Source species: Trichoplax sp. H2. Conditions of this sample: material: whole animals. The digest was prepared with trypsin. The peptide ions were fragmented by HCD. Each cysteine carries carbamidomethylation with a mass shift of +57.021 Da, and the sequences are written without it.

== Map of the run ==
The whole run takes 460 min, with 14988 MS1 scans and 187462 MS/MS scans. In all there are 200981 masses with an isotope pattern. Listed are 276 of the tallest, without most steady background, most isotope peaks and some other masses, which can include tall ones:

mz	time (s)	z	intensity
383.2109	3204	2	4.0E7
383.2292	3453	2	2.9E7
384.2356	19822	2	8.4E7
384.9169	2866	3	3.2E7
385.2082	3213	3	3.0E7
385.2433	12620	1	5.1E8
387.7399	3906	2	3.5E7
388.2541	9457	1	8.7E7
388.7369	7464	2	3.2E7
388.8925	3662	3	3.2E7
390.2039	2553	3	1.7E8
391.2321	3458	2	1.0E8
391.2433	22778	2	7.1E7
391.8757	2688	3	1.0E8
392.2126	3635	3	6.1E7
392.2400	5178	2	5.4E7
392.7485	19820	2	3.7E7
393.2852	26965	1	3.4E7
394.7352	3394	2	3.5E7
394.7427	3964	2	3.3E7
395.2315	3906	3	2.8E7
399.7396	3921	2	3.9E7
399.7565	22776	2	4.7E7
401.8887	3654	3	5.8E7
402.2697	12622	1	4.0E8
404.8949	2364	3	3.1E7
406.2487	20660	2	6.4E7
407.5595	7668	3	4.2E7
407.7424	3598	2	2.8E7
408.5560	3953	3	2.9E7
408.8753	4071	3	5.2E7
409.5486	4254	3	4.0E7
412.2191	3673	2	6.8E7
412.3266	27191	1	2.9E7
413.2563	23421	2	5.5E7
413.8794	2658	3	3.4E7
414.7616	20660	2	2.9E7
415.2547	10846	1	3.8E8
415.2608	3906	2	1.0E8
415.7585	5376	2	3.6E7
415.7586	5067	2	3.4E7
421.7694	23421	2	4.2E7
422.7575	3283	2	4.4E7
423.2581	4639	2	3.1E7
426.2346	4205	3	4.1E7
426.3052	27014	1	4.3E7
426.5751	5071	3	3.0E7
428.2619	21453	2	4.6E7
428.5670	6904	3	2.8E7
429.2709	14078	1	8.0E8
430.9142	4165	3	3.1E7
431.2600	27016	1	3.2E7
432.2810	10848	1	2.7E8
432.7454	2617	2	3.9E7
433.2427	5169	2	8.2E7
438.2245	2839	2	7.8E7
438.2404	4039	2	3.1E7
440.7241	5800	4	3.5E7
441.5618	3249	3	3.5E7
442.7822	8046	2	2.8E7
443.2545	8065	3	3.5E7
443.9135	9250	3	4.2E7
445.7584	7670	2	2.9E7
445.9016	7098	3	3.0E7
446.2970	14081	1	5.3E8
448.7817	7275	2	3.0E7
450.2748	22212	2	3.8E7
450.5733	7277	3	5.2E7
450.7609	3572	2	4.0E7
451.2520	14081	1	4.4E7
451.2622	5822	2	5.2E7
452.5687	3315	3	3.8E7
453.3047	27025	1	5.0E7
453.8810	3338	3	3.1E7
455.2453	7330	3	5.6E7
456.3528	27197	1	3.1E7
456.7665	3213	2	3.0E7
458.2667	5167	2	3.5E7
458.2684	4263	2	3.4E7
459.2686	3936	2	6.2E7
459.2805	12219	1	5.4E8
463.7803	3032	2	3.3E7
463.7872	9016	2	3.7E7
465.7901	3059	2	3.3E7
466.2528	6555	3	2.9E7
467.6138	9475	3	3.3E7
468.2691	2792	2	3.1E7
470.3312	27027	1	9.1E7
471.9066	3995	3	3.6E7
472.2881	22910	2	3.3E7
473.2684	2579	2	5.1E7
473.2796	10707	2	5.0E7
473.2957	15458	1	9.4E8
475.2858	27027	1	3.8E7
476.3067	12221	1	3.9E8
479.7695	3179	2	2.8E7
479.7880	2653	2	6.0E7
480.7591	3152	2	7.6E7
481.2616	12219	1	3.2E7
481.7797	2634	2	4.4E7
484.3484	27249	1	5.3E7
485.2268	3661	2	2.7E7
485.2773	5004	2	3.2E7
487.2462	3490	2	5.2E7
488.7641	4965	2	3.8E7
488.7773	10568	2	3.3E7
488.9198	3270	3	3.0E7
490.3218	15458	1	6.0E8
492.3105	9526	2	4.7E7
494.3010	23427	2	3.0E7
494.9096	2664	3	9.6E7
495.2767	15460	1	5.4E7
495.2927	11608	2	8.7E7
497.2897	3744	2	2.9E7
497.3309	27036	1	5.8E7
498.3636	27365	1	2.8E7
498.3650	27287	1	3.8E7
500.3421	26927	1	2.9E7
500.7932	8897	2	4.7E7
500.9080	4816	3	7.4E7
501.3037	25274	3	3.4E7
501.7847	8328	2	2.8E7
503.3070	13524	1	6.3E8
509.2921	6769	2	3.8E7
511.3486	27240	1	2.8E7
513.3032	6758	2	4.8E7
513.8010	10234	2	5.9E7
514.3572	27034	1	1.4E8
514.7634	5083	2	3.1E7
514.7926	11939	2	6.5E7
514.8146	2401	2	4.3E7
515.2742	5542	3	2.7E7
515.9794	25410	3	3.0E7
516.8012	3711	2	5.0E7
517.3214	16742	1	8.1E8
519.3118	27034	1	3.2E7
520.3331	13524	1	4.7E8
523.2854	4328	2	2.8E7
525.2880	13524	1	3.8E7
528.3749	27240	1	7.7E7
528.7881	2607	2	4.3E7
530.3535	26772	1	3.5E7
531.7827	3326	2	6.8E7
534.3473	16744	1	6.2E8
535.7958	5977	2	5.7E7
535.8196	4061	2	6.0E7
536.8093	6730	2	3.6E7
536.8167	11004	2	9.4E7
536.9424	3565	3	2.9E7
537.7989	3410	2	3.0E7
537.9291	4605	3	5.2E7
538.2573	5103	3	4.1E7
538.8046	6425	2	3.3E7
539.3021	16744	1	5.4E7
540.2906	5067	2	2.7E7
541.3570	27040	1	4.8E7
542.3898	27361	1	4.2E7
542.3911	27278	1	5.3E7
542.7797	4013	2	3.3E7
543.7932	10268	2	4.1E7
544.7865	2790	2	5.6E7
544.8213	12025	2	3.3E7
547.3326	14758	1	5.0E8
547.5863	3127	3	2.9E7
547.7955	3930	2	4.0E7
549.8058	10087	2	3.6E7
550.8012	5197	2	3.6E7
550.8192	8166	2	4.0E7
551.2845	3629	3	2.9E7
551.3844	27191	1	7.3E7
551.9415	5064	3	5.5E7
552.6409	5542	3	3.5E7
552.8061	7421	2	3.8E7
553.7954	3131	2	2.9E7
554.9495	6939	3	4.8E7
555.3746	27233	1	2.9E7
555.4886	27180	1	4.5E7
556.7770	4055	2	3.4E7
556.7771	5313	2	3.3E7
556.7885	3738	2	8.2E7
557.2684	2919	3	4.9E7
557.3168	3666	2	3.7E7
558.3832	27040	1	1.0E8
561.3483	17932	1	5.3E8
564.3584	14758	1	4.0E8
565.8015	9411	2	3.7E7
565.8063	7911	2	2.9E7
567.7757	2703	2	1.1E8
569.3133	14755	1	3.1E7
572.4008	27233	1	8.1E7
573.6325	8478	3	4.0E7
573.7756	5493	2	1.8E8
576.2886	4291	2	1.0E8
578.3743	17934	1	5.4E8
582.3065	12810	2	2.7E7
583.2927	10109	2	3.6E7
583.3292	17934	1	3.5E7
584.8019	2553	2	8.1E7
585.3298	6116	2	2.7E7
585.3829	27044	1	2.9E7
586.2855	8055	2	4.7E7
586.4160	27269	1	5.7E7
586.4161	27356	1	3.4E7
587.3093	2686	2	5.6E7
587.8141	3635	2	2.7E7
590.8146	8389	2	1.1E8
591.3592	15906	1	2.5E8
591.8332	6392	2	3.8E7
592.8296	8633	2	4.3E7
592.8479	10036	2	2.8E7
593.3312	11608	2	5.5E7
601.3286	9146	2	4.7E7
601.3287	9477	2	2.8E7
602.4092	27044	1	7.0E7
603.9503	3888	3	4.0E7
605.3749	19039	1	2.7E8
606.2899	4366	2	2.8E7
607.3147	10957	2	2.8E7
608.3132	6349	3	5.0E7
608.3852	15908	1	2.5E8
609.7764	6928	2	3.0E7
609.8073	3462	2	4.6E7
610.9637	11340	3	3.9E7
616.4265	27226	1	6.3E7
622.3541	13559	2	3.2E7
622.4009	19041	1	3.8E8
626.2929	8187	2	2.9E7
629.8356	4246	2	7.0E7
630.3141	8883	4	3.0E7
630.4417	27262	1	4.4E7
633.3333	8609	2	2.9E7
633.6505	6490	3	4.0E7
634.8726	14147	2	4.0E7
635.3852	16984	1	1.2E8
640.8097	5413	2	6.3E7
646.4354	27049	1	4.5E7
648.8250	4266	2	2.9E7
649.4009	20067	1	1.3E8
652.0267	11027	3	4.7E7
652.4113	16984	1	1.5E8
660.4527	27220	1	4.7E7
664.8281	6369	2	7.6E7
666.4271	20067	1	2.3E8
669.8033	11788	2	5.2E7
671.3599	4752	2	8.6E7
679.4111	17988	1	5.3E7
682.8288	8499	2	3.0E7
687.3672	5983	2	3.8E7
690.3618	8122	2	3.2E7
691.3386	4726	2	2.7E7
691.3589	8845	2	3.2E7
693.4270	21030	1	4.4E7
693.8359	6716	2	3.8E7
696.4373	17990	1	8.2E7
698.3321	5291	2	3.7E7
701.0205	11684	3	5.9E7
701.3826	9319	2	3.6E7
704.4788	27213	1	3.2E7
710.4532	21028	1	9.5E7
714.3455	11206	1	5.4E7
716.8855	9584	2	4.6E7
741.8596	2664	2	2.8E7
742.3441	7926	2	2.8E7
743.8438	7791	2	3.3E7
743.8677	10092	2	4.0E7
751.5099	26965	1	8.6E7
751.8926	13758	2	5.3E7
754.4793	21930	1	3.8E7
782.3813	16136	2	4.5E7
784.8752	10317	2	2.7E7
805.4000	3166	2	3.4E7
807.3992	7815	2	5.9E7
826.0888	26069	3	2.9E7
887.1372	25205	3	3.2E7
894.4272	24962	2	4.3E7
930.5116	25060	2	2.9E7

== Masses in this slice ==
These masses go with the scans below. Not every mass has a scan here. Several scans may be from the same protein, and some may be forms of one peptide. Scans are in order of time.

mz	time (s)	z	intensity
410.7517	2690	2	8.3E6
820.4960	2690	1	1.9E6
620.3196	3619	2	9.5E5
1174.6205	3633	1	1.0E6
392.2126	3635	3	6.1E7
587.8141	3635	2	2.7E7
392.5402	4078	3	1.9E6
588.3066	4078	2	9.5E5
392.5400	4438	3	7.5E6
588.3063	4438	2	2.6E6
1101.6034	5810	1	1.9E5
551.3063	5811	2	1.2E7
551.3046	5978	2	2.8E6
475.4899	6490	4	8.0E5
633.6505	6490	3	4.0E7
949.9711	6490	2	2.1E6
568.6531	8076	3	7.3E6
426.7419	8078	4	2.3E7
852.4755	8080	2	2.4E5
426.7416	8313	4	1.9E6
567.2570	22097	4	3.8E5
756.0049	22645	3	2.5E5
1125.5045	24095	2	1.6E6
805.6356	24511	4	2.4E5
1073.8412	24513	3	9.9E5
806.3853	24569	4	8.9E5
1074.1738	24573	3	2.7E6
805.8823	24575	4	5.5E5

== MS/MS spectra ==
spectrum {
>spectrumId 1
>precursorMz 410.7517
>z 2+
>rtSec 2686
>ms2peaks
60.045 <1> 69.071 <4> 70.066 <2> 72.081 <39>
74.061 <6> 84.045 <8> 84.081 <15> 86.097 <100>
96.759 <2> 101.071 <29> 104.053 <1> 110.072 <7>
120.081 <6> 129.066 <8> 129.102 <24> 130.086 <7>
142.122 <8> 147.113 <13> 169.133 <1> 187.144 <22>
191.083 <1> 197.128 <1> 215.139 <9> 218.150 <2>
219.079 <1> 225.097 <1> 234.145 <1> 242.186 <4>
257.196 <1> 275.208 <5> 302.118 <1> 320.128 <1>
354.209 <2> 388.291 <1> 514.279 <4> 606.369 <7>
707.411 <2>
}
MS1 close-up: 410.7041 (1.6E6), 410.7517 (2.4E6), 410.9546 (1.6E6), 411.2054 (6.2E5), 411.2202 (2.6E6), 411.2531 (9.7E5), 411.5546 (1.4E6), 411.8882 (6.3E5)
Call: ITSMIKK
Certainty: 99%
Labelled peaks:
147.113: y1 +K
275.208: y2 +K
388.291: y3 +I
606.369: y5 +SM
707.411: y6 +T
354.209: y6²⁺
215.139: b2 +IT
129.102: y1-H2O
130.086: y1-NH3
257.196: y2-H2O
197.128: b2-H2O
187.144: a2
191.083: internal-SM-CO
219.079: internal-SM
242.186: internal-IK
302.118: internal-TSM-H2O
320.128: internal-TSM
60.045: immonium S
74.061: immonium T
84.081: immonium K-NH3
86.097: immonium L/I
104.053: immonium M

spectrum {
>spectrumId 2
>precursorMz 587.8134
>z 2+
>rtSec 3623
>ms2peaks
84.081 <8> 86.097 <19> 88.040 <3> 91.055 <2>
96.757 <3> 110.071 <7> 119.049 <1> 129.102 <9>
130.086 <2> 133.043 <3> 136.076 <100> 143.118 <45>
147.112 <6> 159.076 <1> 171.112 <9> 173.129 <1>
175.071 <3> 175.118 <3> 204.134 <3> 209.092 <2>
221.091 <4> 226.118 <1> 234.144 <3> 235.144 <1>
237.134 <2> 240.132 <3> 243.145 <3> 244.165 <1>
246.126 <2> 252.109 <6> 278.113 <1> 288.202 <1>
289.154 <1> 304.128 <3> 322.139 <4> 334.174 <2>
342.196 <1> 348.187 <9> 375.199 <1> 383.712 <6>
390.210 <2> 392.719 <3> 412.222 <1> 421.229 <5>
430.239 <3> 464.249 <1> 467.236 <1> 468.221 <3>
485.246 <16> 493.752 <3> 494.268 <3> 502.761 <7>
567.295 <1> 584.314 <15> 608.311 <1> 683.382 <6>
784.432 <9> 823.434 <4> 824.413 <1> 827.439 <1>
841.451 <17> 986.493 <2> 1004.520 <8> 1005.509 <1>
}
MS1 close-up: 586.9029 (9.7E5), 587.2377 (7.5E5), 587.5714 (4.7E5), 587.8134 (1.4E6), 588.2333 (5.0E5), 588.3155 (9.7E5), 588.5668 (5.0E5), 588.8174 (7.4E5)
Call: GLYGTVVHNSK
Certainty: 99%
Labelled peaks:
147.112: y1 +K
234.144: y2 +S
348.187: y3 +N
485.246: y4 +H
584.314: y5 +V
683.382: y6 +V
342.196: y6²⁺
784.432: y7 +T
392.719: y7²⁺
841.451: y8 +G
421.229: y8²⁺
1004.520: y9 +Y
502.761: y9²⁺
171.112: b2 +GL
334.174: b3 +Y
827.439: b8
129.102: y1-H2O
130.086: y1-NH3
467.236: y4-H2O
468.221: y4-NH3
383.712: y7-H2O²⁺
823.434: y8-H2O
412.222: y8-H2O²⁺
493.752: y9-H2O²⁺
143.118: a2
159.076: internal-GT
221.091: internal-YG
237.134: internal-VH
252.109: internal-HN
304.128: internal-YGT-H2O
322.139: internal-YGT
84.081: immonium K-NH3
86.097: immonium L/I
110.071: immonium H
136.076: immonium Y

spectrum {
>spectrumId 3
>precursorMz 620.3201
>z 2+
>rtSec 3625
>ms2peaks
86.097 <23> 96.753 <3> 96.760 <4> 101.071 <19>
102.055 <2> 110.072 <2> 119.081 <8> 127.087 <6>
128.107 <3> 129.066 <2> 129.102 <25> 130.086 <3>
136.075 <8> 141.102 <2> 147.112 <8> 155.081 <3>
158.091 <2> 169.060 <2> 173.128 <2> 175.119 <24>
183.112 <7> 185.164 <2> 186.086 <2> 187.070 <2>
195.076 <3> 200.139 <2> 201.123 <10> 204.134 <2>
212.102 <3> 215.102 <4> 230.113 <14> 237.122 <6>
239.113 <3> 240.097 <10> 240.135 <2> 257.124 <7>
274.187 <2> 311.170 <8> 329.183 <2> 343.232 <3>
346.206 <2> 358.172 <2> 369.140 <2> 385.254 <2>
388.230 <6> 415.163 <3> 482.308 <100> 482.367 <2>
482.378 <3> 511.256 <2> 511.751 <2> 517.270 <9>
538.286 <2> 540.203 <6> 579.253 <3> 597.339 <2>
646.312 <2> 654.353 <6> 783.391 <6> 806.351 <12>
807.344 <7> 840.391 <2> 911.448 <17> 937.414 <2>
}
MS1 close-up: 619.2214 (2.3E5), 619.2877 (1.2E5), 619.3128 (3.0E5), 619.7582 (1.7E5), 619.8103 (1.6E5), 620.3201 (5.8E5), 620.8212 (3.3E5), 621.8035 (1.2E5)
Call: VTQQEGDPPIR
Certainty: 99%
Labelled peaks:
175.119: y1 +R
385.254: y3 +PI
482.308: y4 +P
597.339: y5 +D
654.353: y6 +G
783.391: y7 +E
911.448: y8 +Q
201.123: b2 +VT
329.183: b3 +Q
158.091: y1-NH3
511.256: y9-H2O²⁺
511.751: y9-NH3²⁺
183.112: b2-H2O
311.170: b3-H2O
173.128: a2
169.060: internal-EG-H2O
187.070: internal-EG
212.102: internal-TQ-H2O
230.113: internal-TQ
257.124: internal-QQ
358.172: internal-TQQ
86.097: immonium L/I
101.071: immonium Q
102.055: immonium E

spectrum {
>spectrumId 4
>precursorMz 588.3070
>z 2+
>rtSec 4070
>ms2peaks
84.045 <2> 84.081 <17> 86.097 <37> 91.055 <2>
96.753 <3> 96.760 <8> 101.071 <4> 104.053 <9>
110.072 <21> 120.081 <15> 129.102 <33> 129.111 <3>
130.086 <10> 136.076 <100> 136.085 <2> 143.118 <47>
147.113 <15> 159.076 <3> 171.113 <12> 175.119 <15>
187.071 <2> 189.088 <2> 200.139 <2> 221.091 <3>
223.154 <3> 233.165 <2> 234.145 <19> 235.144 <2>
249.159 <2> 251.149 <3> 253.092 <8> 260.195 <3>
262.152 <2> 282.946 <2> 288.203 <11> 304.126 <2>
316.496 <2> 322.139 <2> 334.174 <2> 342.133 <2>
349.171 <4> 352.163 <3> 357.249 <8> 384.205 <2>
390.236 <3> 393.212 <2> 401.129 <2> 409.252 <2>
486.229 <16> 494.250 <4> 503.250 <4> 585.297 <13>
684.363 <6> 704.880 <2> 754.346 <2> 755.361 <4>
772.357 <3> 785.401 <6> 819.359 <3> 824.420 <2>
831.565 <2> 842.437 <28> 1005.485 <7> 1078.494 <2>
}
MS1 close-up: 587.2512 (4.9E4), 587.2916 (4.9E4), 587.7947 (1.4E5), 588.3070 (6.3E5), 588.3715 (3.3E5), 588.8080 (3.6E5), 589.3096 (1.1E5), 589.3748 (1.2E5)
Compared with scan 2, the neutral mass is about 0.99 Da heavier. The peaks in common include scan 2's b2, b3, y1 and y2. Shifted by that mass: scan 2's y3 to 349.171, y4 to 486.229, y5 to 585.297, y6 to 684.363, y7 to 785.401.
Call: GLYGTVVHN[Deamidated]SK
Certainty: 99%
Labelled peaks:
147.113: y1 +K
234.145: y2 +S
349.171: y3 +N[Deamidated]
486.229: y4 +H
585.297: y5 +V
684.363: y6 +V
785.401: y7 +T
393.212: y7²⁺
842.437: y8 +G
1005.485: y9 +Y
503.250: y9²⁺
171.113: b2 +GL
334.174: b3 +Y
129.102: y1-H2O
130.086: y1-NH3
384.205: y7-H2O²⁺
824.420: y8-H2O
494.250: y9-H2O²⁺
143.118: a2
159.076: internal-GT
221.091: internal-YG
253.092: internal-HN[Deamidated]
304.126: internal-YGT-H2O
322.139: internal-YGT
352.163: internal-VHN[Deamidated]
84.081: immonium K-NH3
86.097: immonium L/I
110.072: immonium H
136.076: immonium Y

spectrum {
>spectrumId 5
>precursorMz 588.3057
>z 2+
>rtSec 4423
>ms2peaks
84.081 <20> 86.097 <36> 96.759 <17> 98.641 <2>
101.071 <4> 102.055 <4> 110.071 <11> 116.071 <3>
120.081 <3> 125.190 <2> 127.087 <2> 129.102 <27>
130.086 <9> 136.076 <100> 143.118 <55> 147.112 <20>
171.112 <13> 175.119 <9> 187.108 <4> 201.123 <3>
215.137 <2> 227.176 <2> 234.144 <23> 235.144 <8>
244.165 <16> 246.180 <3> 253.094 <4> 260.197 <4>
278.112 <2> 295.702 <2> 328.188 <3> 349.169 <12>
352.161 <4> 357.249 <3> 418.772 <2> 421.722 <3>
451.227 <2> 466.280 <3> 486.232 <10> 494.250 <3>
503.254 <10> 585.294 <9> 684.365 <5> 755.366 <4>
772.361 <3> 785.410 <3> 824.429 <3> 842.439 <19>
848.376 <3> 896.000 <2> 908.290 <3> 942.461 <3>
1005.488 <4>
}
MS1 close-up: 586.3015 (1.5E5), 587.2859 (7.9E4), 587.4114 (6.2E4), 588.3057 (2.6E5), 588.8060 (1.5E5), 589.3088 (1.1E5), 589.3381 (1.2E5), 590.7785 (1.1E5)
Same precursor as scan 4, but 6 min later. Recurring here: that scan's y3, y4, y5, y6, y7, y8, y9 and y9²⁺.
Call: GLYGTVVHN[Deamidated]SK
Certainty: 99%
Labelled peaks:
147.112: y1 +K
234.144: y2 +S
349.169: y3 +N[Deamidated]
486.232: y4 +H
585.294: y5 +V
684.365: y6 +V
785.410: y7 +T
842.439: y8 +G
421.722: y8²⁺
1005.488: y9 +Y
503.254: y9²⁺
171.112: b2 +GL
942.461: b9
129.102: y1-H2O
130.086: y1-NH3
824.429: y8-H2O
494.250: y9-H2O²⁺
143.118: a2
201.123: internal-TV
253.094: internal-HN[Deamidated]
352.161: internal-VHN[Deamidated]
451.227: internal-VVHN[Deamidated]
84.081: immonium K-NH3
86.097: immonium L/I
110.071: immonium H
136.076: immonium Y

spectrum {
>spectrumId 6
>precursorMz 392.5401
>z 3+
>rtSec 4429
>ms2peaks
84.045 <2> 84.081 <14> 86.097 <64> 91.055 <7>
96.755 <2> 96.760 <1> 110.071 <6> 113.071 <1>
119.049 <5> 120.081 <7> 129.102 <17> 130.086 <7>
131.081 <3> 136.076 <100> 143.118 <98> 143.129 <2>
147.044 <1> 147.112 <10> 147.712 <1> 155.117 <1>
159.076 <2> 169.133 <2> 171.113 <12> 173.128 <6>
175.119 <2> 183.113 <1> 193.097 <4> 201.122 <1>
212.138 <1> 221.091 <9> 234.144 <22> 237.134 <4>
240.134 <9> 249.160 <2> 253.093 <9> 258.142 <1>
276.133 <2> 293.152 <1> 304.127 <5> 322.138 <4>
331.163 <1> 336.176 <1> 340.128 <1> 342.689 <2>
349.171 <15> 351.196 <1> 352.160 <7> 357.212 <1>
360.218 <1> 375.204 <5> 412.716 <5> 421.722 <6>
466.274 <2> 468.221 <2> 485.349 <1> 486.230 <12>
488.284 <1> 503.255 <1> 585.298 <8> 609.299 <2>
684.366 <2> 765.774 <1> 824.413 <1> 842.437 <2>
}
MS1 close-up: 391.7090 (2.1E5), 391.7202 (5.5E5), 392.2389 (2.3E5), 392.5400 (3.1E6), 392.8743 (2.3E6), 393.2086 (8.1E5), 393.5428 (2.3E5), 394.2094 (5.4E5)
The same neutral mass as scan 4, in a different charge state, but 6 min later. Shared peaks include that scan's y1, y2, y3, y4, y5, y6, y8 and y9²⁺.
Call: GLYGTVVHN[Deamidated]SK
Certainty: 99%
Labelled peaks:
147.112: y1 +K
234.144: y2 +S
349.171: y3 +N[Deamidated]
486.230: y4 +H
585.298: y5 +V
293.152: y5²⁺
684.366: y6 +V
342.689: y6²⁺
842.437: y8 +GT
421.722: y8²⁺
503.255: y9²⁺ +Y
171.113: b2 +GL
129.102: y1-H2O
130.086: y1-NH3
331.163: y3-H2O
468.221: y4-H2O
412.716: y8-H2O²⁺
143.118: a2
131.081: internal-GT-CO
159.076: internal-GT
173.128: internal-TV-CO
183.113: internal-TV-H2O
193.097: internal-YG-CO
201.122: internal-TV
221.091: internal-YG
237.134: internal-VH
240.134: internal-GTV-H2O
253.093: internal-HN[Deamidated]
258.142: internal-GTV
304.127: internal-YGT-H2O
322.138: internal-YGT
352.160: internal-VHN[Deamidated]
357.212: internal-GTVV
84.081: immonium K-NH3
86.097: immonium L/I
110.071: immonium H
136.076: immonium Y

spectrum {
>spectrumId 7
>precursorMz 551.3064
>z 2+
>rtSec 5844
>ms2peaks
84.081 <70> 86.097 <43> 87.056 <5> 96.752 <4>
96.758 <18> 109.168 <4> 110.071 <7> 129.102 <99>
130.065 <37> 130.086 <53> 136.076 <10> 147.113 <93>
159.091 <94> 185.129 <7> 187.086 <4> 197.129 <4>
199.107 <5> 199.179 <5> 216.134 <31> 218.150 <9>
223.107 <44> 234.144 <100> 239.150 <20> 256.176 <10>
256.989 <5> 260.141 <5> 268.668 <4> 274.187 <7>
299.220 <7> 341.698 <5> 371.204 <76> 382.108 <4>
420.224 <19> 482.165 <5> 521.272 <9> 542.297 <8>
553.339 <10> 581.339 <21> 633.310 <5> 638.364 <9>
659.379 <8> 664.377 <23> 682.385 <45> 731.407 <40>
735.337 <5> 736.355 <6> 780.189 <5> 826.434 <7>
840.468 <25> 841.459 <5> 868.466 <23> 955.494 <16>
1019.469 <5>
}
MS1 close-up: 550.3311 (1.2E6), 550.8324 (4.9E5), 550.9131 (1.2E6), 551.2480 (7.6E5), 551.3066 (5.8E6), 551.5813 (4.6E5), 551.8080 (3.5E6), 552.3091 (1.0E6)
Call: VRDPLTWSK
Certainty: 99%
Labelled peaks:
147.113: y1 +K
234.144: y2 +S
420.224: y3 +W
521.272: y4 +T
731.407: y6 +PL
256.176: b2 +VR
371.204: b3 +D
581.339: b5 +PL
682.385: b6 +T
341.698: b6²⁺
868.466: b7 +W
955.494: b8 +S
129.102: y1-H2O
130.086: y1-NH3
216.134: y2-H2O
239.150: b2-NH3
664.377: b6-H2O
840.468: a7
542.297: precursor-H2O²⁺
84.081: immonium K-NH3
86.097: immonium L/I
159.091: immonium W

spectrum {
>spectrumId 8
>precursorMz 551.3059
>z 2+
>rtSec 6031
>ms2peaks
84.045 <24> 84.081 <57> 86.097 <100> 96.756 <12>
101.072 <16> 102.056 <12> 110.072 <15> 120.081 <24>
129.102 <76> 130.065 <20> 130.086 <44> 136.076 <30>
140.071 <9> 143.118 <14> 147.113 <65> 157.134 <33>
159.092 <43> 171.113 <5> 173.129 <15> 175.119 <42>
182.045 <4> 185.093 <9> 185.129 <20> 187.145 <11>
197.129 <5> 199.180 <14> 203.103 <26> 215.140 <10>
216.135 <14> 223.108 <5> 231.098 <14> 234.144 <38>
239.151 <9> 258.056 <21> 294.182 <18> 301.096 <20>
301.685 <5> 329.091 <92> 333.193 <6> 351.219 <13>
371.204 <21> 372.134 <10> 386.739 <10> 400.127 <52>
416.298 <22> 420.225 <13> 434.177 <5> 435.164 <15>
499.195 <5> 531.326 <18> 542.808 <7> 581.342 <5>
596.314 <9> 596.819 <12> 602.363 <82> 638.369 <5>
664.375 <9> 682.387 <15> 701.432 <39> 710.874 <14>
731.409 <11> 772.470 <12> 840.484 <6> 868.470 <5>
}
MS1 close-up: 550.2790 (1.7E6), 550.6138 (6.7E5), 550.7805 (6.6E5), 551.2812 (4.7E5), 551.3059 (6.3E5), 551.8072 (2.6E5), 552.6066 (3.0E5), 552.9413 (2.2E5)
The same precursor as scan 7, but 3 min later. Recurring here: scan 7's b3, b5, b6, b7, y1, y2, y3 and y6.
Call: VRDPLTWSK
Certainty: 99%
Labelled peaks:
147.113: y1 +K
234.144: y2 +S
420.225: y3 +W
731.409: y6 +PLT
371.204: b3 +VRD
581.342: b5 +PL
682.387: b6 +T
868.470: b7 +W
129.102: y1-H2O
130.086: y1-NH3
216.135: y2-H2O
239.151: b2-NH3
664.375: b6-H2O
84.081: immonium K-NH3
86.097: immonium L/I
159.092: immonium W

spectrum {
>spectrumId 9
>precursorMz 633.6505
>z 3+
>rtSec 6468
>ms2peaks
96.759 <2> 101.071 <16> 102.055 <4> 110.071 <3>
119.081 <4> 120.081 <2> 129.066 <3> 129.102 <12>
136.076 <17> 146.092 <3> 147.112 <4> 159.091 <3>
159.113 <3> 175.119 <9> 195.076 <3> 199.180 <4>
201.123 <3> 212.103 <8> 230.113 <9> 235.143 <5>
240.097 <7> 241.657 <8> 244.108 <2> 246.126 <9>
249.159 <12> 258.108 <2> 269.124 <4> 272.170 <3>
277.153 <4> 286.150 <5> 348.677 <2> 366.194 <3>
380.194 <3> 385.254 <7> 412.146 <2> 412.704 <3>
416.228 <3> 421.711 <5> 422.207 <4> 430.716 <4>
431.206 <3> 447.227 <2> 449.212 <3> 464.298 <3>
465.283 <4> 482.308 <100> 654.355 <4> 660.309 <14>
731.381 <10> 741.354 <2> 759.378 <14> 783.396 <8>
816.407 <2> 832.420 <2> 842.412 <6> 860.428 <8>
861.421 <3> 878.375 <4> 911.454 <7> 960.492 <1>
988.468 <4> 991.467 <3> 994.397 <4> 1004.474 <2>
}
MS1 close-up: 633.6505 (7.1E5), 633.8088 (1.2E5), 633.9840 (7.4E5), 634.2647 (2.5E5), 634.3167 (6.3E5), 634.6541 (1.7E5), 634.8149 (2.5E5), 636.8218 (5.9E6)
Against scan 3, the neutral mass is about 659.30 Da heavier. Recurring here: that scan's y1, y3, y4, y6, y7 and y8. Moved by the same mass: that scan's b2 to 860.428 (b7 here).
Call: ERYPNVTQQEGDPPIR
Certainty: 99%
Labelled peaks:
175.119: y1 +R
385.254: y3 +PI
482.308: y4 +P
241.657: y4²⁺
654.355: y6 +GD
783.396: y7 +E
911.454: y8 +Q
286.150: b2 +ER
449.212: b3 +Y
660.309: b5 +PN
759.378: b6 +V
380.194: b6²⁺
860.428: b7 +T
430.716: b7²⁺
464.298: y4-H2O
465.283: y4-NH3
447.227: y8-H2O²⁺
269.124: b2-NH3
431.206: b3-H2O
842.412: b7-H2O
421.711: b7-H2O²⁺
422.207: b7-NH3²⁺
102.055: a1
731.381: a6
201.123: internal-VT
212.103: internal-PN
230.113: internal-TQ
240.097: internal-QE-H2O
258.108: internal-QE
101.071: immonium Q
136.076: immonium Y

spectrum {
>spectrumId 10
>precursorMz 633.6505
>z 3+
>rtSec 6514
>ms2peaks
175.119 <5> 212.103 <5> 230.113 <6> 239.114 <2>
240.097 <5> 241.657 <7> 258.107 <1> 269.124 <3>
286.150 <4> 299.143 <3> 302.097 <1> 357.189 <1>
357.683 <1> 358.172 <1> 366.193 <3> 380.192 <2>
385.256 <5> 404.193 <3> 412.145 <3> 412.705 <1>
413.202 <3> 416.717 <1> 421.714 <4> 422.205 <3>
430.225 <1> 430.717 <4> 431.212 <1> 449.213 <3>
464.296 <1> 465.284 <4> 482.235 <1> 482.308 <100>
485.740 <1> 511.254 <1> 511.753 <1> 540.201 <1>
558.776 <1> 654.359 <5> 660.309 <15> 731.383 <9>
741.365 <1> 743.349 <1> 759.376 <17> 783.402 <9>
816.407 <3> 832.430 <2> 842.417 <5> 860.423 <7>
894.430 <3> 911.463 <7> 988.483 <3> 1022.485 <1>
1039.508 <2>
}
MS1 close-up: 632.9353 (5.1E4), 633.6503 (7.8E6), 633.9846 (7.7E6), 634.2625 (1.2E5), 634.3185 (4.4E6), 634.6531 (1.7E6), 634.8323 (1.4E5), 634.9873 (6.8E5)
The same precursor as scan 9. The peaks in common include scan 9's b7²⁺, y1, y3, y4, y4²⁺, y6, y7 and y8.
Call: ERYPNVTQQEGDPPIR
Certainty: 99%
Labelled peaks:
175.119: y1 +R
385.256: y3 +PI
482.308: y4 +P
241.657: y4²⁺
654.359: y6 +GD
783.402: y7 +E
911.463: y8 +Q
1039.508: y9 +Q
286.150: b2 +ER
449.213: b3 +Y
660.309: b5 +PN
759.376: b6 +V
380.192: b6²⁺
860.423: b7 +T
430.717: b7²⁺
988.483: b8 +Q
558.776: b9²⁺ +Q
464.296: y4-H2O
465.284: y4-NH3
894.430: y8-NH3
1022.485: y9-NH3
511.254: y9-H2O²⁺
511.753: y9-NH3²⁺
269.124: b2-NH3
741.365: b6-H2O
842.417: b7-H2O
421.714: b7-H2O²⁺
422.205: b7-NH3²⁺
485.740: b8-H2O²⁺
731.383: a6
832.430: a7
212.103: internal-PN
230.113: internal-TQ
240.097: internal-QE-H2O
258.107: internal-QE
302.097: internal-EGD
358.172: internal-TQQ

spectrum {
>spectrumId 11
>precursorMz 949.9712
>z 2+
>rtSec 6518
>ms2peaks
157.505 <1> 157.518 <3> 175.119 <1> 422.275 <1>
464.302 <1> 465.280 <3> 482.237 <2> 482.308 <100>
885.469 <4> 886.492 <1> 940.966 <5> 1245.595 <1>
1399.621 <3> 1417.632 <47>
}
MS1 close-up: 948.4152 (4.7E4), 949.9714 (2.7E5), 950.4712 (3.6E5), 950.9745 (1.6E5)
Call: ERYPNVTQQEGDPPIR
Certainty: 60%
Labelled peaks:
175.119: y1 +R
482.308: y4 +PPI
1245.595: b10
1417.632: b12 +GD
465.280: y4-NH3
1399.621: b12-H2O
940.966: precursor-H2O²⁺

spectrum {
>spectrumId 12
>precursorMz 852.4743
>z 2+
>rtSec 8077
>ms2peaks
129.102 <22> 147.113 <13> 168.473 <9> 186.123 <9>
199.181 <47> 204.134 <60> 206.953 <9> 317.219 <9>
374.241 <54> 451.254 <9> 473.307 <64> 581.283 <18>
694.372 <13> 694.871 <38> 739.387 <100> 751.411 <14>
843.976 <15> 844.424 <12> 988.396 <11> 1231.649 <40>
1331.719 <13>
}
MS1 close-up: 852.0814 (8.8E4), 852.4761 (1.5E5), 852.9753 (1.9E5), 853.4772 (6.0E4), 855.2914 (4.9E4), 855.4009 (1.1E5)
Call: LLPVGERDHVDVGIGK
Certainty: 90%
Labelled peaks:
147.113: y1 +K
204.134: y2 +G
317.219: y3 +I
374.241: y4 +G
473.307: y5 +V
739.387: y14²⁺
1231.649: b11
694.372: b13²⁺ +VG
129.102: y1-H2O
186.123: y2-H2O
199.181: a2

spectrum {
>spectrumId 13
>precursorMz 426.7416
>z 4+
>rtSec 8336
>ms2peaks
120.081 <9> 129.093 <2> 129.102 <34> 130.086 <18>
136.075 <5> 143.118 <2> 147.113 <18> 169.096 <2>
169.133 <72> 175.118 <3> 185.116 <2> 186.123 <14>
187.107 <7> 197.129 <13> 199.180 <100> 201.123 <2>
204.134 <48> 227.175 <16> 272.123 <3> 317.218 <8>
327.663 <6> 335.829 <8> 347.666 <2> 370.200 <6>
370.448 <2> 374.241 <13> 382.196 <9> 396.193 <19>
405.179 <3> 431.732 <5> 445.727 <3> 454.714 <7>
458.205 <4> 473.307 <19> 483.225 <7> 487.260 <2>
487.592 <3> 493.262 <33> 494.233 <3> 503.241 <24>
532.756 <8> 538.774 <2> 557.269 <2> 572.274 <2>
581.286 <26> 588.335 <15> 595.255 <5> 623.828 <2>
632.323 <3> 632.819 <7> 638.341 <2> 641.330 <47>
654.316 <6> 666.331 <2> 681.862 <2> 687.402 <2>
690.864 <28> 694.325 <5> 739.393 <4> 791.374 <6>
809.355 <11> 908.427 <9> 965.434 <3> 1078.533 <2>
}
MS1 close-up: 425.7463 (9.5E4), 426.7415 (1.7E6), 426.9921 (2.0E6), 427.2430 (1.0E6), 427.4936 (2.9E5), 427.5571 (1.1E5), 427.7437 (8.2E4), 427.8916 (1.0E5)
The same neutral mass as scan 12, at another charge, but 4 min later. The peaks in common include that scan's y1, y2, y3, y4, y5 and y14²⁺.
Call: LLPVGERDHVDVGIGK
Certainty: 99%
Labelled peaks:
147.113: y1 +K
204.134: y2 +G
317.218: y3 +I
374.241: y4 +G
473.307: y5 +V
588.335: y6 +D
687.402: y7 +V
641.330: y12²⁺
690.864: y13²⁺ +V
739.393: y14²⁺ +P
493.262: y14³⁺
370.200: y14⁴⁺
227.175: b2 +LL
129.102: y1-H2O
130.086: y1-NH3
186.123: y2-H2O
187.107: y2-NH3
632.323: y12-H2O²⁺
632.819: y12-NH3²⁺
681.862: y13-H2O²⁺
199.180: a2
169.133: internal-PV-CO
197.129: internal-PV
272.123: internal-DVG
654.316: internal-PVGERD
370.448: y14⁴⁺ M+1

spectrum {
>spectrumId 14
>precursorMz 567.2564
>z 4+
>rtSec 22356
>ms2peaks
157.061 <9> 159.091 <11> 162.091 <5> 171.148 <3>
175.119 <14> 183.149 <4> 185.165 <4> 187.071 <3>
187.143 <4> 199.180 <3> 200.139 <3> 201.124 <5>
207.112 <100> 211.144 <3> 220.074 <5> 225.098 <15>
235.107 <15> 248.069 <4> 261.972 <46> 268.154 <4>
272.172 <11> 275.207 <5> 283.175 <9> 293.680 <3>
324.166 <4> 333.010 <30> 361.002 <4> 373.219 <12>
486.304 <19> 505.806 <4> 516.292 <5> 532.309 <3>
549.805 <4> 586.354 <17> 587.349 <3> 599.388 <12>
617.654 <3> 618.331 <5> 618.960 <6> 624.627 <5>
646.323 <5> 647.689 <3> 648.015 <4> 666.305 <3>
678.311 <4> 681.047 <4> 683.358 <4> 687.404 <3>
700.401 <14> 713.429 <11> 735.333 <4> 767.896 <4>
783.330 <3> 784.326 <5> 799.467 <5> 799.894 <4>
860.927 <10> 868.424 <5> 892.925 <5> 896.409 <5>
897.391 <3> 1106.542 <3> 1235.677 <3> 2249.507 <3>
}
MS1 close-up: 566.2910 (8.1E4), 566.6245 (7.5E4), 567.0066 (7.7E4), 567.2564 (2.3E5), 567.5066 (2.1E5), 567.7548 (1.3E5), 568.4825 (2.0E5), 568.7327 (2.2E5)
Call: SFCSGEDM[Oxidation]THTFHNLLTPR
Certainty: 99%
Labelled peaks:
175.119: y1 +R
272.172: y2 +P
373.219: y3 +T
486.304: y4 +L
599.388: y5 +L
713.429: y6 +N
549.805: y9²⁺ +TFH
618.331: y10²⁺ +H
799.894: y13²⁺ +DM[Oxidation]T
892.925: y15²⁺ +GE
624.627: y16³⁺ +S
235.107: b2 +SF
767.896: y13-CH4SO²⁺
860.927: y15-CH4SO²⁺
207.112: a2
187.071: internal-GE
220.074: internal-CS-CO
248.069: internal-CS

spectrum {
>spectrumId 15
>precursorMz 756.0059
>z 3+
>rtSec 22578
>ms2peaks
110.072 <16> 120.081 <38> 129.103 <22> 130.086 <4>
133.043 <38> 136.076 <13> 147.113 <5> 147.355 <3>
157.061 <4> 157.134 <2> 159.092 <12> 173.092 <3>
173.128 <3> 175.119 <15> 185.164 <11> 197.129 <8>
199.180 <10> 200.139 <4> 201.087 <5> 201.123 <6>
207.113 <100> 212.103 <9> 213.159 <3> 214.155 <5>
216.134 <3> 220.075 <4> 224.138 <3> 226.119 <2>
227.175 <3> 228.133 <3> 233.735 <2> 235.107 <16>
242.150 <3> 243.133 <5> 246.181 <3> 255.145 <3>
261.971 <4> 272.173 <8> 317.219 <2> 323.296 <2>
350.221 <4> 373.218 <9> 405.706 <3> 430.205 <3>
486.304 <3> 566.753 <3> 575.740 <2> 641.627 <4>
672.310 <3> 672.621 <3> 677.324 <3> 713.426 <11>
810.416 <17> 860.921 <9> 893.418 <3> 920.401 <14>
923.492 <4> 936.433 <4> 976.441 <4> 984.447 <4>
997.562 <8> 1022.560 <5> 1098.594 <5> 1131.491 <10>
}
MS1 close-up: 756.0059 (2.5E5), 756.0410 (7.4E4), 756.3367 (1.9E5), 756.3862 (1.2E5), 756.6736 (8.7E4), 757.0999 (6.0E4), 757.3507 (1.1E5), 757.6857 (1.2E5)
The same neutral mass as scan 14, in a different charge state, but 4 min later. The peaks in common include that scan's b2, y1, y2, y3, y4 and y6.
Call: SFCSGEDM[Oxidation]THTFHNLLTPR
Certainty: 99%
Labelled peaks:
175.119: y1 +R
272.173: y2 +P
373.218: y3 +T
486.304: y4 +L
713.426: y6 +NL
997.562: y8 +FH
1098.594: y9 +T
936.433: y16²⁺
235.107: b2 +SF
255.145: y2-NH3
207.113: a2
199.180: internal-LL-CO
200.139: internal-NL-CO
227.175: internal-LL
228.133: internal-NL
110.072: immonium H
120.081: immonium F
133.043: immonium C(cam)

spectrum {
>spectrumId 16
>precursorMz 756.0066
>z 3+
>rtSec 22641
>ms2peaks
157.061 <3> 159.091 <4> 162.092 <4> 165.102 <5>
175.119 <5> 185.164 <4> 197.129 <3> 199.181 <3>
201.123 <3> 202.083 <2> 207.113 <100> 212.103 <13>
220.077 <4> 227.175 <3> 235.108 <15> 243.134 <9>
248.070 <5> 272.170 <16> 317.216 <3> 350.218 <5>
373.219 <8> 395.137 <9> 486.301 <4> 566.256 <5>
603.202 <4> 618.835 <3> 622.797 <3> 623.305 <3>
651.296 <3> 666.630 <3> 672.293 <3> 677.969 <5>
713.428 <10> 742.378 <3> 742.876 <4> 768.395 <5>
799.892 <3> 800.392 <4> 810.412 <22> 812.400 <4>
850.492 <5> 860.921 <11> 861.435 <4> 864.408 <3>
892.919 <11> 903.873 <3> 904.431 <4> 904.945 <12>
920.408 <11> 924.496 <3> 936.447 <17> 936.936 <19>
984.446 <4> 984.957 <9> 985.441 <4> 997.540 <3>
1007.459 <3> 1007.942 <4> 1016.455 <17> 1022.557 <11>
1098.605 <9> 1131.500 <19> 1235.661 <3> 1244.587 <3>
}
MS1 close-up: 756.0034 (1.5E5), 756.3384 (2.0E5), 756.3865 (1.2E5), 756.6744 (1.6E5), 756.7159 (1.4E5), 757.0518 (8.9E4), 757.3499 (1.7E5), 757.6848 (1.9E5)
Same neutral mass as scan 14, in a different charge state, but 5 min later. The peaks in common include scan 14's b2, y1, y2, y3, y4, y6, y13²⁺ and y15²⁺.
Call: SFCSGEDM[Oxidation]THTFHNLLTPR
Certainty: 99%
Labelled peaks:
175.119: y1 +R
272.170: y2 +P
373.219: y3 +T
486.301: y4 +L
713.428: y6 +NL
850.492: y7 +H
997.540: y8 +F
1098.605: y9 +T
1235.661: y10 +H
742.378: y12²⁺ +M[Oxidation]T
799.892: y13²⁺ +D
864.408: y14²⁺ +E
892.919: y15²⁺ +G
936.447: y16²⁺ +S
1016.455: y17²⁺ +C
677.969: y17³⁺
235.108: b2 +SF
395.137: b3 +C
860.921: y15-CH4SO²⁺
1007.459: y17-H2O²⁺
1007.942: y17-NH3²⁺
207.113: a2
199.181: internal-LL-CO
220.077: internal-CS-CO
227.175: internal-LL
248.070: internal-CS
742.876: y12²⁺ M+1
800.392: y13²⁺ M+1

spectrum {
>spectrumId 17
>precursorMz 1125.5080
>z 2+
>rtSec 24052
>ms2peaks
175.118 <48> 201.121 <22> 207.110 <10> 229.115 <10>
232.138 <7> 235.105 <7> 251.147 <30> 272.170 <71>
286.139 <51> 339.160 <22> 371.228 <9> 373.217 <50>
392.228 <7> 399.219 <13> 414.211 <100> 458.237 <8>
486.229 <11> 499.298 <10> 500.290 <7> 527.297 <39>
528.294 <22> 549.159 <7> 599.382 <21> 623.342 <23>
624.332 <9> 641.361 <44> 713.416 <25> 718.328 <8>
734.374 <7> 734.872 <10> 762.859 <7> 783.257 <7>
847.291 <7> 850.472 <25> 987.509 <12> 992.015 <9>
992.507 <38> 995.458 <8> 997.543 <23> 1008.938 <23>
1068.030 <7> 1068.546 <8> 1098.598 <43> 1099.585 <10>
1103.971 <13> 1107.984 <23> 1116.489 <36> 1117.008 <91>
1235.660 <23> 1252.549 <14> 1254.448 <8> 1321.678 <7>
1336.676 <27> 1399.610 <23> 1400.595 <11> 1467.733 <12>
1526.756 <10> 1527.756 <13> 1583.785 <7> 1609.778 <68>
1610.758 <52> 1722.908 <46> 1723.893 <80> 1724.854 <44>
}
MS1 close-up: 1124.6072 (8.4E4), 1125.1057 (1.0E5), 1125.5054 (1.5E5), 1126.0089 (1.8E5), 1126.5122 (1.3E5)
Against scan 15, this peptide measures about 15.99 Da lighter. Shared peaks include scan 15's b2, y1, y2, y3, y8 and y9.
Call: SFCSGEDMTHTFHNLLTPR
Certainty: 99%
Labelled peaks:
175.118: y1 +R
272.170: y2 +P
373.217: y3 +T
599.382: y5 +LL
997.543: y8 +FHN
1098.598: y9 +T
1235.660: y10 +H
1467.733: y12 +MT
734.374: y12²⁺
235.105: b2 +SF
783.257: b7
207.110: a2
1116.489: precursor-H2O²⁺
734.872: y12²⁺ M+1

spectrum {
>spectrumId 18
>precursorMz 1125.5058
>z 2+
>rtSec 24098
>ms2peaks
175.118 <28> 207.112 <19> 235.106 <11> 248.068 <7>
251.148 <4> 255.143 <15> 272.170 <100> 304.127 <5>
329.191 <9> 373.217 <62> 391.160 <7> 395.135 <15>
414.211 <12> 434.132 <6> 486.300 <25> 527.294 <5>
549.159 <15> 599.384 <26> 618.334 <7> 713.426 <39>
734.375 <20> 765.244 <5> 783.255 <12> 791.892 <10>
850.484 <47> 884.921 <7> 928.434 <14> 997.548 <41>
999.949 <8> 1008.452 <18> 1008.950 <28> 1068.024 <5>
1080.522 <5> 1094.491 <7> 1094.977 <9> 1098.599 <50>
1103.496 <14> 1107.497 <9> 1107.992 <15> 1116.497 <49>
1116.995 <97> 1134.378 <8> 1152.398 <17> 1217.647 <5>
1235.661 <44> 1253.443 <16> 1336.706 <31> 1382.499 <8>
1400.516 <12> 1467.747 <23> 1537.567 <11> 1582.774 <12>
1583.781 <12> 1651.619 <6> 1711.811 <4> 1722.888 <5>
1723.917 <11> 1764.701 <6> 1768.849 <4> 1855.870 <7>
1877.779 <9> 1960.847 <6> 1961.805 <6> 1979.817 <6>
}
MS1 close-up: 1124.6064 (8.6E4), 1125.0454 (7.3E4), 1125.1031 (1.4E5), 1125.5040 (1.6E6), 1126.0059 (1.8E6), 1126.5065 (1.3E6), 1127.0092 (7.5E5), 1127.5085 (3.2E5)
Same precursor as scan 17. Shared peaks include that scan's y2, y3, y5, y8, y9, y10, y12 and y12²⁺.
Call: SFCSGEDMTHTFHNLLTPR
Certainty: 99%
Labelled peaks:
175.118: y1 +R
272.170: y2 +P
373.217: y3 +T
486.300: y4 +L
599.384: y5 +L
713.426: y6 +N
850.484: y7 +H
997.548: y8 +F
1098.599: y9 +T
1235.661: y10 +H
618.334: y10²⁺
1336.706: y11 +T
1467.747: y12 +M
734.375: y12²⁺
1582.774: y13 +D
791.892: y13²⁺
1711.811: y14 +E
1768.849: y15 +G
884.921: y15²⁺
1855.870: y16 +S
928.434: y16²⁺
1008.452: y17²⁺ +C
235.106: b2 +SF
395.135: b3 +C
783.255: b7
1152.398: b10 +MTH
1253.443: b11 +T
1400.516: b12 +F
1537.567: b13 +H
1651.619: b14 +N
1764.701: b15 +L
1877.779: b16 +L
255.143: y2-NH3
1217.647: y10-H2O
765.244: b7-H2O
1382.499: b12-H2O
1961.805: b17-NH3
207.112: a2
1116.497: precursor-H2O²⁺
1116.995: precursor-NH3²⁺
248.068: internal-CS
434.132: internal-CSGE
1008.950: y17²⁺ M+1
1583.781: y13 M+1

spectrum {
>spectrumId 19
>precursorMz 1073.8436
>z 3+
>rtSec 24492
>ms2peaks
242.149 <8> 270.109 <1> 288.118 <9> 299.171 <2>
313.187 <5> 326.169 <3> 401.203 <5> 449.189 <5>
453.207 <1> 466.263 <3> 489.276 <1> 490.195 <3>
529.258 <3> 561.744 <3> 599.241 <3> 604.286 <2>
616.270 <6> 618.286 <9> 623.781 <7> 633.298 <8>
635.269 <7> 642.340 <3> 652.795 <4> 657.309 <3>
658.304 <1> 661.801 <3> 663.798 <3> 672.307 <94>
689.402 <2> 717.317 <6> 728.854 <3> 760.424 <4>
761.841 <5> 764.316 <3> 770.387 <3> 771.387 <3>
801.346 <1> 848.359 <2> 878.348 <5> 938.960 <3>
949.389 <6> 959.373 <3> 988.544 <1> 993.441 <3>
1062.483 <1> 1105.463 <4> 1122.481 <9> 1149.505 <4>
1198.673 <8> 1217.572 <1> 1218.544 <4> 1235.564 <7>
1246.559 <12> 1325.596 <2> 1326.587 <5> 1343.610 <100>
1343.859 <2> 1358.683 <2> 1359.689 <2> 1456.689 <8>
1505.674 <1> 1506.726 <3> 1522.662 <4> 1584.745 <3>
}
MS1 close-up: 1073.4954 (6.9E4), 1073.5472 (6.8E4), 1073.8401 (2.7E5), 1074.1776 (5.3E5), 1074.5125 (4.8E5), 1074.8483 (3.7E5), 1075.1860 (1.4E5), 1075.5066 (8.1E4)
Call: LANNGYTMQEISEALQLPPSLANEWCNR
Certainty: 99%
Labelled peaks:
449.189: y3 +CNR
635.269: y4 +W
764.316: y5 +E
878.348: y6 +N
949.389: y7 +A
1062.483: y8 +L
1149.505: y9 +S
1246.559: y10 +P
623.781: y10²⁺
1343.610: y11 +P
672.307: y11²⁺
1456.689: y12 +L
728.854: y12²⁺
1584.745: y13 +Q
299.171: b3 +LAN
633.298: b6 +NGY
993.441: b9 +TMQ
1122.481: b10 +E
1235.564: b11 +I
1522.662: b14 +SEA
1325.596: y11-H2O
1326.587: y11-NH3
663.798: y11-NH3²⁺
453.207: b5-NH3
616.270: b6-NH3
717.317: b7-NH3
848.359: b8-NH3
1105.463: b10-NH3
1217.572: b11-H2O
1218.544: b11-NH3
242.149: internal-LQ
270.109: internal-SEA-H2O
288.118: internal-SEA
313.187: internal-ALQ
401.203: internal-ISEA
466.263: internal-PPSLA
490.195: internal-TMQE

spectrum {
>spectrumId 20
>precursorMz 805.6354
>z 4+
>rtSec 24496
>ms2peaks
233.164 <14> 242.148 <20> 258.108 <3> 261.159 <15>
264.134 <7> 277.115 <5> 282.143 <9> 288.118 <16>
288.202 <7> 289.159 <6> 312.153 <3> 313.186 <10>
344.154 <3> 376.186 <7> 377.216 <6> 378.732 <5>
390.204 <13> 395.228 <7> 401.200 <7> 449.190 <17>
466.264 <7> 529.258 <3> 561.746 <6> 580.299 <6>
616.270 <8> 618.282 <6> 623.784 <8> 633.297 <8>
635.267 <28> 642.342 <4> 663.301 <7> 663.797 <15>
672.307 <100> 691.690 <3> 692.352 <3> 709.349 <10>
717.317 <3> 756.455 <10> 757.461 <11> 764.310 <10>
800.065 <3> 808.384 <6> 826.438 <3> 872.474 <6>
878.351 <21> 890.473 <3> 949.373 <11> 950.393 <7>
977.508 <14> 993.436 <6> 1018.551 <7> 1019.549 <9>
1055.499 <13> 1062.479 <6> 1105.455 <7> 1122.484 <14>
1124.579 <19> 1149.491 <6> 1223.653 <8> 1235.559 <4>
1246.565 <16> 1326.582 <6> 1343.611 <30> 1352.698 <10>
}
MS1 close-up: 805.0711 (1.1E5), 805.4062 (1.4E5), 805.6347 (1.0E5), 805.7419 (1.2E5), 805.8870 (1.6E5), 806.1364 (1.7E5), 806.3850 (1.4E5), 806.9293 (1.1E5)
Same neutral mass as scan 19, in a different charge state and at about the same time. Shared peaks include that scan's y5, y6, y8, y9, y10, y10²⁺, y11 and y11²⁺.
Call: LANNGYTMQEISEALQLPPSLANEWCNR
Certainty: 90%
Labelled peaks:
289.159: y2 +NR
449.190: y3 +C
635.267: y4 +W
764.310: y5 +E
878.351: y6 +N
1062.479: y8 +LA
1149.491: y9 +S
1246.565: y10 +P
623.784: y10²⁺
1343.611: y11 +P
672.307: y11²⁺
633.297: b6
993.436: b9 +TMQ
1122.484: b10 +E
1235.559: b11 +I
1326.582: y11-NH3
663.301: y11-H2O²⁺
663.797: y11-NH3²⁺
282.143: b3-NH3
616.270: b6-NH3
717.317: b7-NH3
1105.455: b10-NH3
242.148: internal-LQ
258.108: internal-QE
288.118: internal-SEA
313.186: internal-ALQ
395.228: internal-LPPS
401.200: internal-ISEA
466.264: internal-PPSLA

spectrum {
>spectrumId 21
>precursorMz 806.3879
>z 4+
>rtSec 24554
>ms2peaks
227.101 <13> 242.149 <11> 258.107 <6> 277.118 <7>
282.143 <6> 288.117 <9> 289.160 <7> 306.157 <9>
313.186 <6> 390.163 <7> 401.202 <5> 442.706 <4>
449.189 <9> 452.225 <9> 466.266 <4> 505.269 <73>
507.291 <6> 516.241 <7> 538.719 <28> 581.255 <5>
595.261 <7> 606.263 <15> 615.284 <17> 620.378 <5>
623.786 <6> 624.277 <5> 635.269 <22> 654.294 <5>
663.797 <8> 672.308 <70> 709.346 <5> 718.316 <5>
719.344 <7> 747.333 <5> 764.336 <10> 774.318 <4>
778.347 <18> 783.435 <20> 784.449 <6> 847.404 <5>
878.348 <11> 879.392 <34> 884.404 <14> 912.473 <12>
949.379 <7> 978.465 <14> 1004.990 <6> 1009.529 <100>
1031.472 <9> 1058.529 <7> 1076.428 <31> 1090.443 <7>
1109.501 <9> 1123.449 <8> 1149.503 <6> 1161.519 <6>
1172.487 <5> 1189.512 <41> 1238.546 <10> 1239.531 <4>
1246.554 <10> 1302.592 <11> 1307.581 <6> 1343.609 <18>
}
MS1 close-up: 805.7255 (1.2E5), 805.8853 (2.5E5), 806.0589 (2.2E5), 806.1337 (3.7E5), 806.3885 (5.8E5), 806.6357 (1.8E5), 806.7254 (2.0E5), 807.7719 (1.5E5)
Call: LANNGYTMQEISEALQLPPSLANEWCNR at M+3
Certainty: 85%
Labelled peaks:
289.160: y2 +NR
449.189: y3 +C
635.269: y4 +W
878.348: y6 +NE
949.379: y7 +A
1149.503: y9 +SL
1246.554: y10 +P
623.786: y10²⁺
1343.609: y11 +P
672.308: y11²⁺
663.797: y11-NH3²⁺
282.143: b3-NH3
452.225: b5-H2O
615.284: b6-H2O
288.117: internal-SEA
313.186: internal-ALQ
401.202: internal-ISEA
466.266: internal-PPSLA

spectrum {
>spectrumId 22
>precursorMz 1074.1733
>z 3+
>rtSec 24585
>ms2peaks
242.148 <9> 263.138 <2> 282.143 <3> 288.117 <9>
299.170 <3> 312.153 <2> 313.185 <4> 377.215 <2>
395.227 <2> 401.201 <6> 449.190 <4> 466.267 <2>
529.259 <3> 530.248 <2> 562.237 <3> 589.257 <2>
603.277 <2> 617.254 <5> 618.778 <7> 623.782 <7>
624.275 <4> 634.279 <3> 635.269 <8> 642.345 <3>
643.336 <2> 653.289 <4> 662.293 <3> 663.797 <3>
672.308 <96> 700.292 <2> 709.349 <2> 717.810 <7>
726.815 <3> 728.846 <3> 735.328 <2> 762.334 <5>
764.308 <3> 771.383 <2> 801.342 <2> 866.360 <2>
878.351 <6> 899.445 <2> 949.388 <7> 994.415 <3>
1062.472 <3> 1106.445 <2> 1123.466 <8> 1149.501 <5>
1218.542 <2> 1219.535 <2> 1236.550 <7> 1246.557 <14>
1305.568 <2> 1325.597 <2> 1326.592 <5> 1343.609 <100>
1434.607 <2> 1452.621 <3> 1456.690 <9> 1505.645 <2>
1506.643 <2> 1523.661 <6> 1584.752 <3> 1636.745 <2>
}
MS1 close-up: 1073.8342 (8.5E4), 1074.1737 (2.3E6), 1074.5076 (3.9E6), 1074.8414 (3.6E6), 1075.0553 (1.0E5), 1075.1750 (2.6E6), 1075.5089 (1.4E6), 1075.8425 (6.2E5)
Against scan 20, this peptide measures about 0.99 Da heavier. Recurring here: that scan's y5, y6, y8, y9, y10, y10²⁺, y11 and y11²⁺. Shifted by that mass: that scan's b6 to 634.279, b9 to 994.415, b10 to 1123.466, b11 to 1236.550.
Call: LANN[Deamidated]GYTMQEISEALQLPPSLANEWCNR
Certainty: 95%
Labelled peaks:
449.190: y3 +CNR
635.269: y4 +W
764.308: y5 +E
878.351: y6 +N
949.388: y7 +A
1062.472: y8 +L
1149.501: y9 +S
1246.557: y10 +P
623.782: y10²⁺
1343.609: y11 +P
672.308: y11²⁺
1456.690: y12 +L
728.846: y12²⁺
1584.752: y13 +Q
299.170: b3 +LAN
634.279: b6 +N[Deamidated]GY
735.328: b7 +T
866.360: b8 +M
994.415: b9 +Q
1123.466: b10 +E
1236.550: b11 +I
1452.621: b13 +SE
1523.661: b14 +A
1636.745: b15 +L
1325.597: y11-H2O
1326.592: y11-NH3
663.797: y11-NH3²⁺
282.143: b3-NH3
617.254: b6-NH3
1106.445: b10-NH3
1218.542: b11-H2O
1305.568: b12-H2O
1434.607: b13-H2O
1505.645: b14-H2O
1506.643: b14-NH3
242.148: internal-LQ
288.117: internal-SEA
313.185: internal-ALQ
395.227: internal-LPPS
401.201: internal-ISEA
466.267: internal-PPSLA
1219.535: b11-H2O M+1

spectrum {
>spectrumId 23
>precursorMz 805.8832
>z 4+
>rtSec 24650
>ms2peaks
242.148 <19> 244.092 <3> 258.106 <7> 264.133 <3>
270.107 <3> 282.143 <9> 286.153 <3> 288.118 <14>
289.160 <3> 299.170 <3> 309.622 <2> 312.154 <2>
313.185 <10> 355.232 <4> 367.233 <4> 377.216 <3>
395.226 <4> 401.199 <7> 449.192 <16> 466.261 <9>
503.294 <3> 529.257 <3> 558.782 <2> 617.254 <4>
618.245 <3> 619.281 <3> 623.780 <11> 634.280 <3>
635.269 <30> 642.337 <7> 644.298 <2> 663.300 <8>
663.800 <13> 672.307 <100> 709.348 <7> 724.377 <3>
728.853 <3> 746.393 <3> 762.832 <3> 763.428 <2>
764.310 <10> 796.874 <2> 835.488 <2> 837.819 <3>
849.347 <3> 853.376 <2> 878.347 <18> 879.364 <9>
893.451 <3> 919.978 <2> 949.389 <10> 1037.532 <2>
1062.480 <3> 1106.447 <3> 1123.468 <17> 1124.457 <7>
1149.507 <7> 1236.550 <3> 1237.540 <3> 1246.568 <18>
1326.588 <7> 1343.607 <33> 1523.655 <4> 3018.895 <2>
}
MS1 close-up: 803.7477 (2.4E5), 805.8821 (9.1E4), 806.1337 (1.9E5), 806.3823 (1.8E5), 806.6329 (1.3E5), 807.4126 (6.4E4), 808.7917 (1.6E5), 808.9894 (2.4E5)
The same neutral mass as scan 22, at another charge. The peaks in common include that scan's y7, y8, y9, y10, y10²⁺, y11, y11²⁺ and y12²⁺.
Call: LANN[Deamidated]GYTMQEISEALQLPPSLANEWCNR
Certainty: 95%
Labelled peaks:
289.160: y2 +NR
449.192: y3 +C
635.269: y4 +W
764.310: y5 +E
878.347: y6 +N
949.389: y7 +A
1062.480: y8 +L
1149.507: y9 +S
1246.568: y10 +P
623.780: y10²⁺
1343.607: y11 +P
672.307: y11²⁺
728.853: y12²⁺ +L
299.170: b3 +LAN
634.280: b6 +N[Deamidated]GY
1123.468: b10
1236.550: b11 +I
1523.655: b14 +SEA
618.245: y4-NH3
309.622: y4-NH3²⁺
1326.588: y11-NH3
663.300: y11-H2O²⁺
663.800: y11-NH3²⁺
282.143: b3-NH3
617.254: b6-NH3
849.347: b8-NH3
1106.447: b10-NH3
242.148: internal-LQ
244.092: internal-NE
258.106: internal-QE
270.107: internal-SEA-H2O
288.118: internal-SEA
313.185: internal-ALQ
355.232: internal-LQL
395.226: internal-LPPS
401.199: internal-ISEA
466.261: internal-PPSLA

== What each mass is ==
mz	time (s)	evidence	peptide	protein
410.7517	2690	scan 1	ITSMIKK	Metallo-beta-lactamase domain-containing protein (B3RTI2)
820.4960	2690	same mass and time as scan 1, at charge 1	ITSMIKK	Metallo-beta-lactamase domain-containing protein (B3RTI2)
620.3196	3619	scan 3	VTQQEGDPPIR	Metallo-beta-lactamase domain-containing protein (B3RTI2)
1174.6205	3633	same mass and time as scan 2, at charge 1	GLYGTVVHNSK	Metallo-beta-lactamase domain-containing protein (B3RTI2)
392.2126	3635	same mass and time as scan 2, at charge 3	GLYGTVVHNSK	Metallo-beta-lactamase domain-containing protein (B3RTI2)
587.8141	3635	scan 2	GLYGTVVHNSK	Metallo-beta-lactamase domain-containing protein (B3RTI2)
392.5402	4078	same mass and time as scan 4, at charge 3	GLYGTVVHN[Deamidated]SK	Metallo-beta-lactamase domain-containing protein (B3RTI2)
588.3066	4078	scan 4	GLYGTVVHN[Deamidated]SK	Metallo-beta-lactamase domain-containing protein (B3RTI2)
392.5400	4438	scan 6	GLYGTVVHN[Deamidated]SK	Metallo-beta-lactamase domain-containing protein (B3RTI2)
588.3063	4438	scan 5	GLYGTVVHN[Deamidated]SK	Metallo-beta-lactamase domain-containing protein (B3RTI2)
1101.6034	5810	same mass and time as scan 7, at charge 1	VRDPLTWSK	Metallo-beta-lactamase domain-containing protein (B3RTI2)
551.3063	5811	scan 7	VRDPLTWSK	Metallo-beta-lactamase domain-containing protein (B3RTI2)
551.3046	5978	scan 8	VRDPLTWSK	Metallo-beta-lactamase domain-containing protein (B3RTI2)
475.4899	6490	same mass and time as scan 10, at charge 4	ERYPNVTQQEGDPPIR	Metallo-beta-lactamase domain-containing protein (B3RTI2)
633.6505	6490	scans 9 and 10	ERYPNVTQQEGDPPIR	Metallo-beta-lactamase domain-containing protein (B3RTI2)
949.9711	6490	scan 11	ERYPNVTQQEGDPPIR (uncertain)	Metallo-beta-lactamase domain-containing protein (B3RTI2), if the peptide is right
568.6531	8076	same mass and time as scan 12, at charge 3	LLPVGERDHVDVGIGK	Metallo-beta-lactamase domain-containing protein (B3RTI2)
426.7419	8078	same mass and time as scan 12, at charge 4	LLPVGERDHVDVGIGK	Metallo-beta-lactamase domain-containing protein (B3RTI2)
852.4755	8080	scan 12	LLPVGERDHVDVGIGK	Metallo-beta-lactamase domain-containing protein (B3RTI2)
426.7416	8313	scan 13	LLPVGERDHVDVGIGK	Metallo-beta-lactamase domain-containing protein (B3RTI2)
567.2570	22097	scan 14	SFCSGEDM[Oxidation]THTFHNLLTPR	Metallo-beta-lactamase domain-containing protein (B3RTI2)
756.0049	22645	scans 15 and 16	SFCSGEDM[Oxidation]THTFHNLLTPR	Metallo-beta-lactamase domain-containing protein (B3RTI2)
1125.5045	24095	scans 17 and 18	SFCSGEDMTHTFHNLLTPR	Metallo-beta-lactamase domain-containing protein (B3RTI2)
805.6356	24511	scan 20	LANNGYTMQEISEALQLPPSLANEWCNR	Metallo-beta-lactamase domain-containing protein (B3RTI2)
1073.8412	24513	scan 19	LANNGYTMQEISEALQLPPSLANEWCNR	Metallo-beta-lactamase domain-containing protein (B3RTI2)
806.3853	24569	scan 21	LANNGYTMQEISEALQLPPSLANEWCNR at M+3	Metallo-beta-lactamase domain-containing protein (B3RTI2)
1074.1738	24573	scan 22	LANN[Deamidated]GYTMQEISEALQLPPSLANEWCNR	Metallo-beta-lactamase domain-containing protein (B3RTI2)
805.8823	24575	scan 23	LANN[Deamidated]GYTMQEISEALQLPPSLANEWCNR	Metallo-beta-lactamase domain-containing protein (B3RTI2)

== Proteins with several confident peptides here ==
- Scans 1, 2, 3, 4, 5, 6, 7, 8, 9, 10, 12, 13, 14, 15, 16, 17, 18, 19, 20, 21, 22 and 23: 8 peptides of Metallo-beta-lactamase domain-containing protein (TRIADDRAFT_37642, B3RTI2, Trichoplax adhaerens). These scans cover residues 147-162, 225-240, 294-312, 316-324, 362-368 and 383-421 of its 697 residues. Scan 11 may belong here too.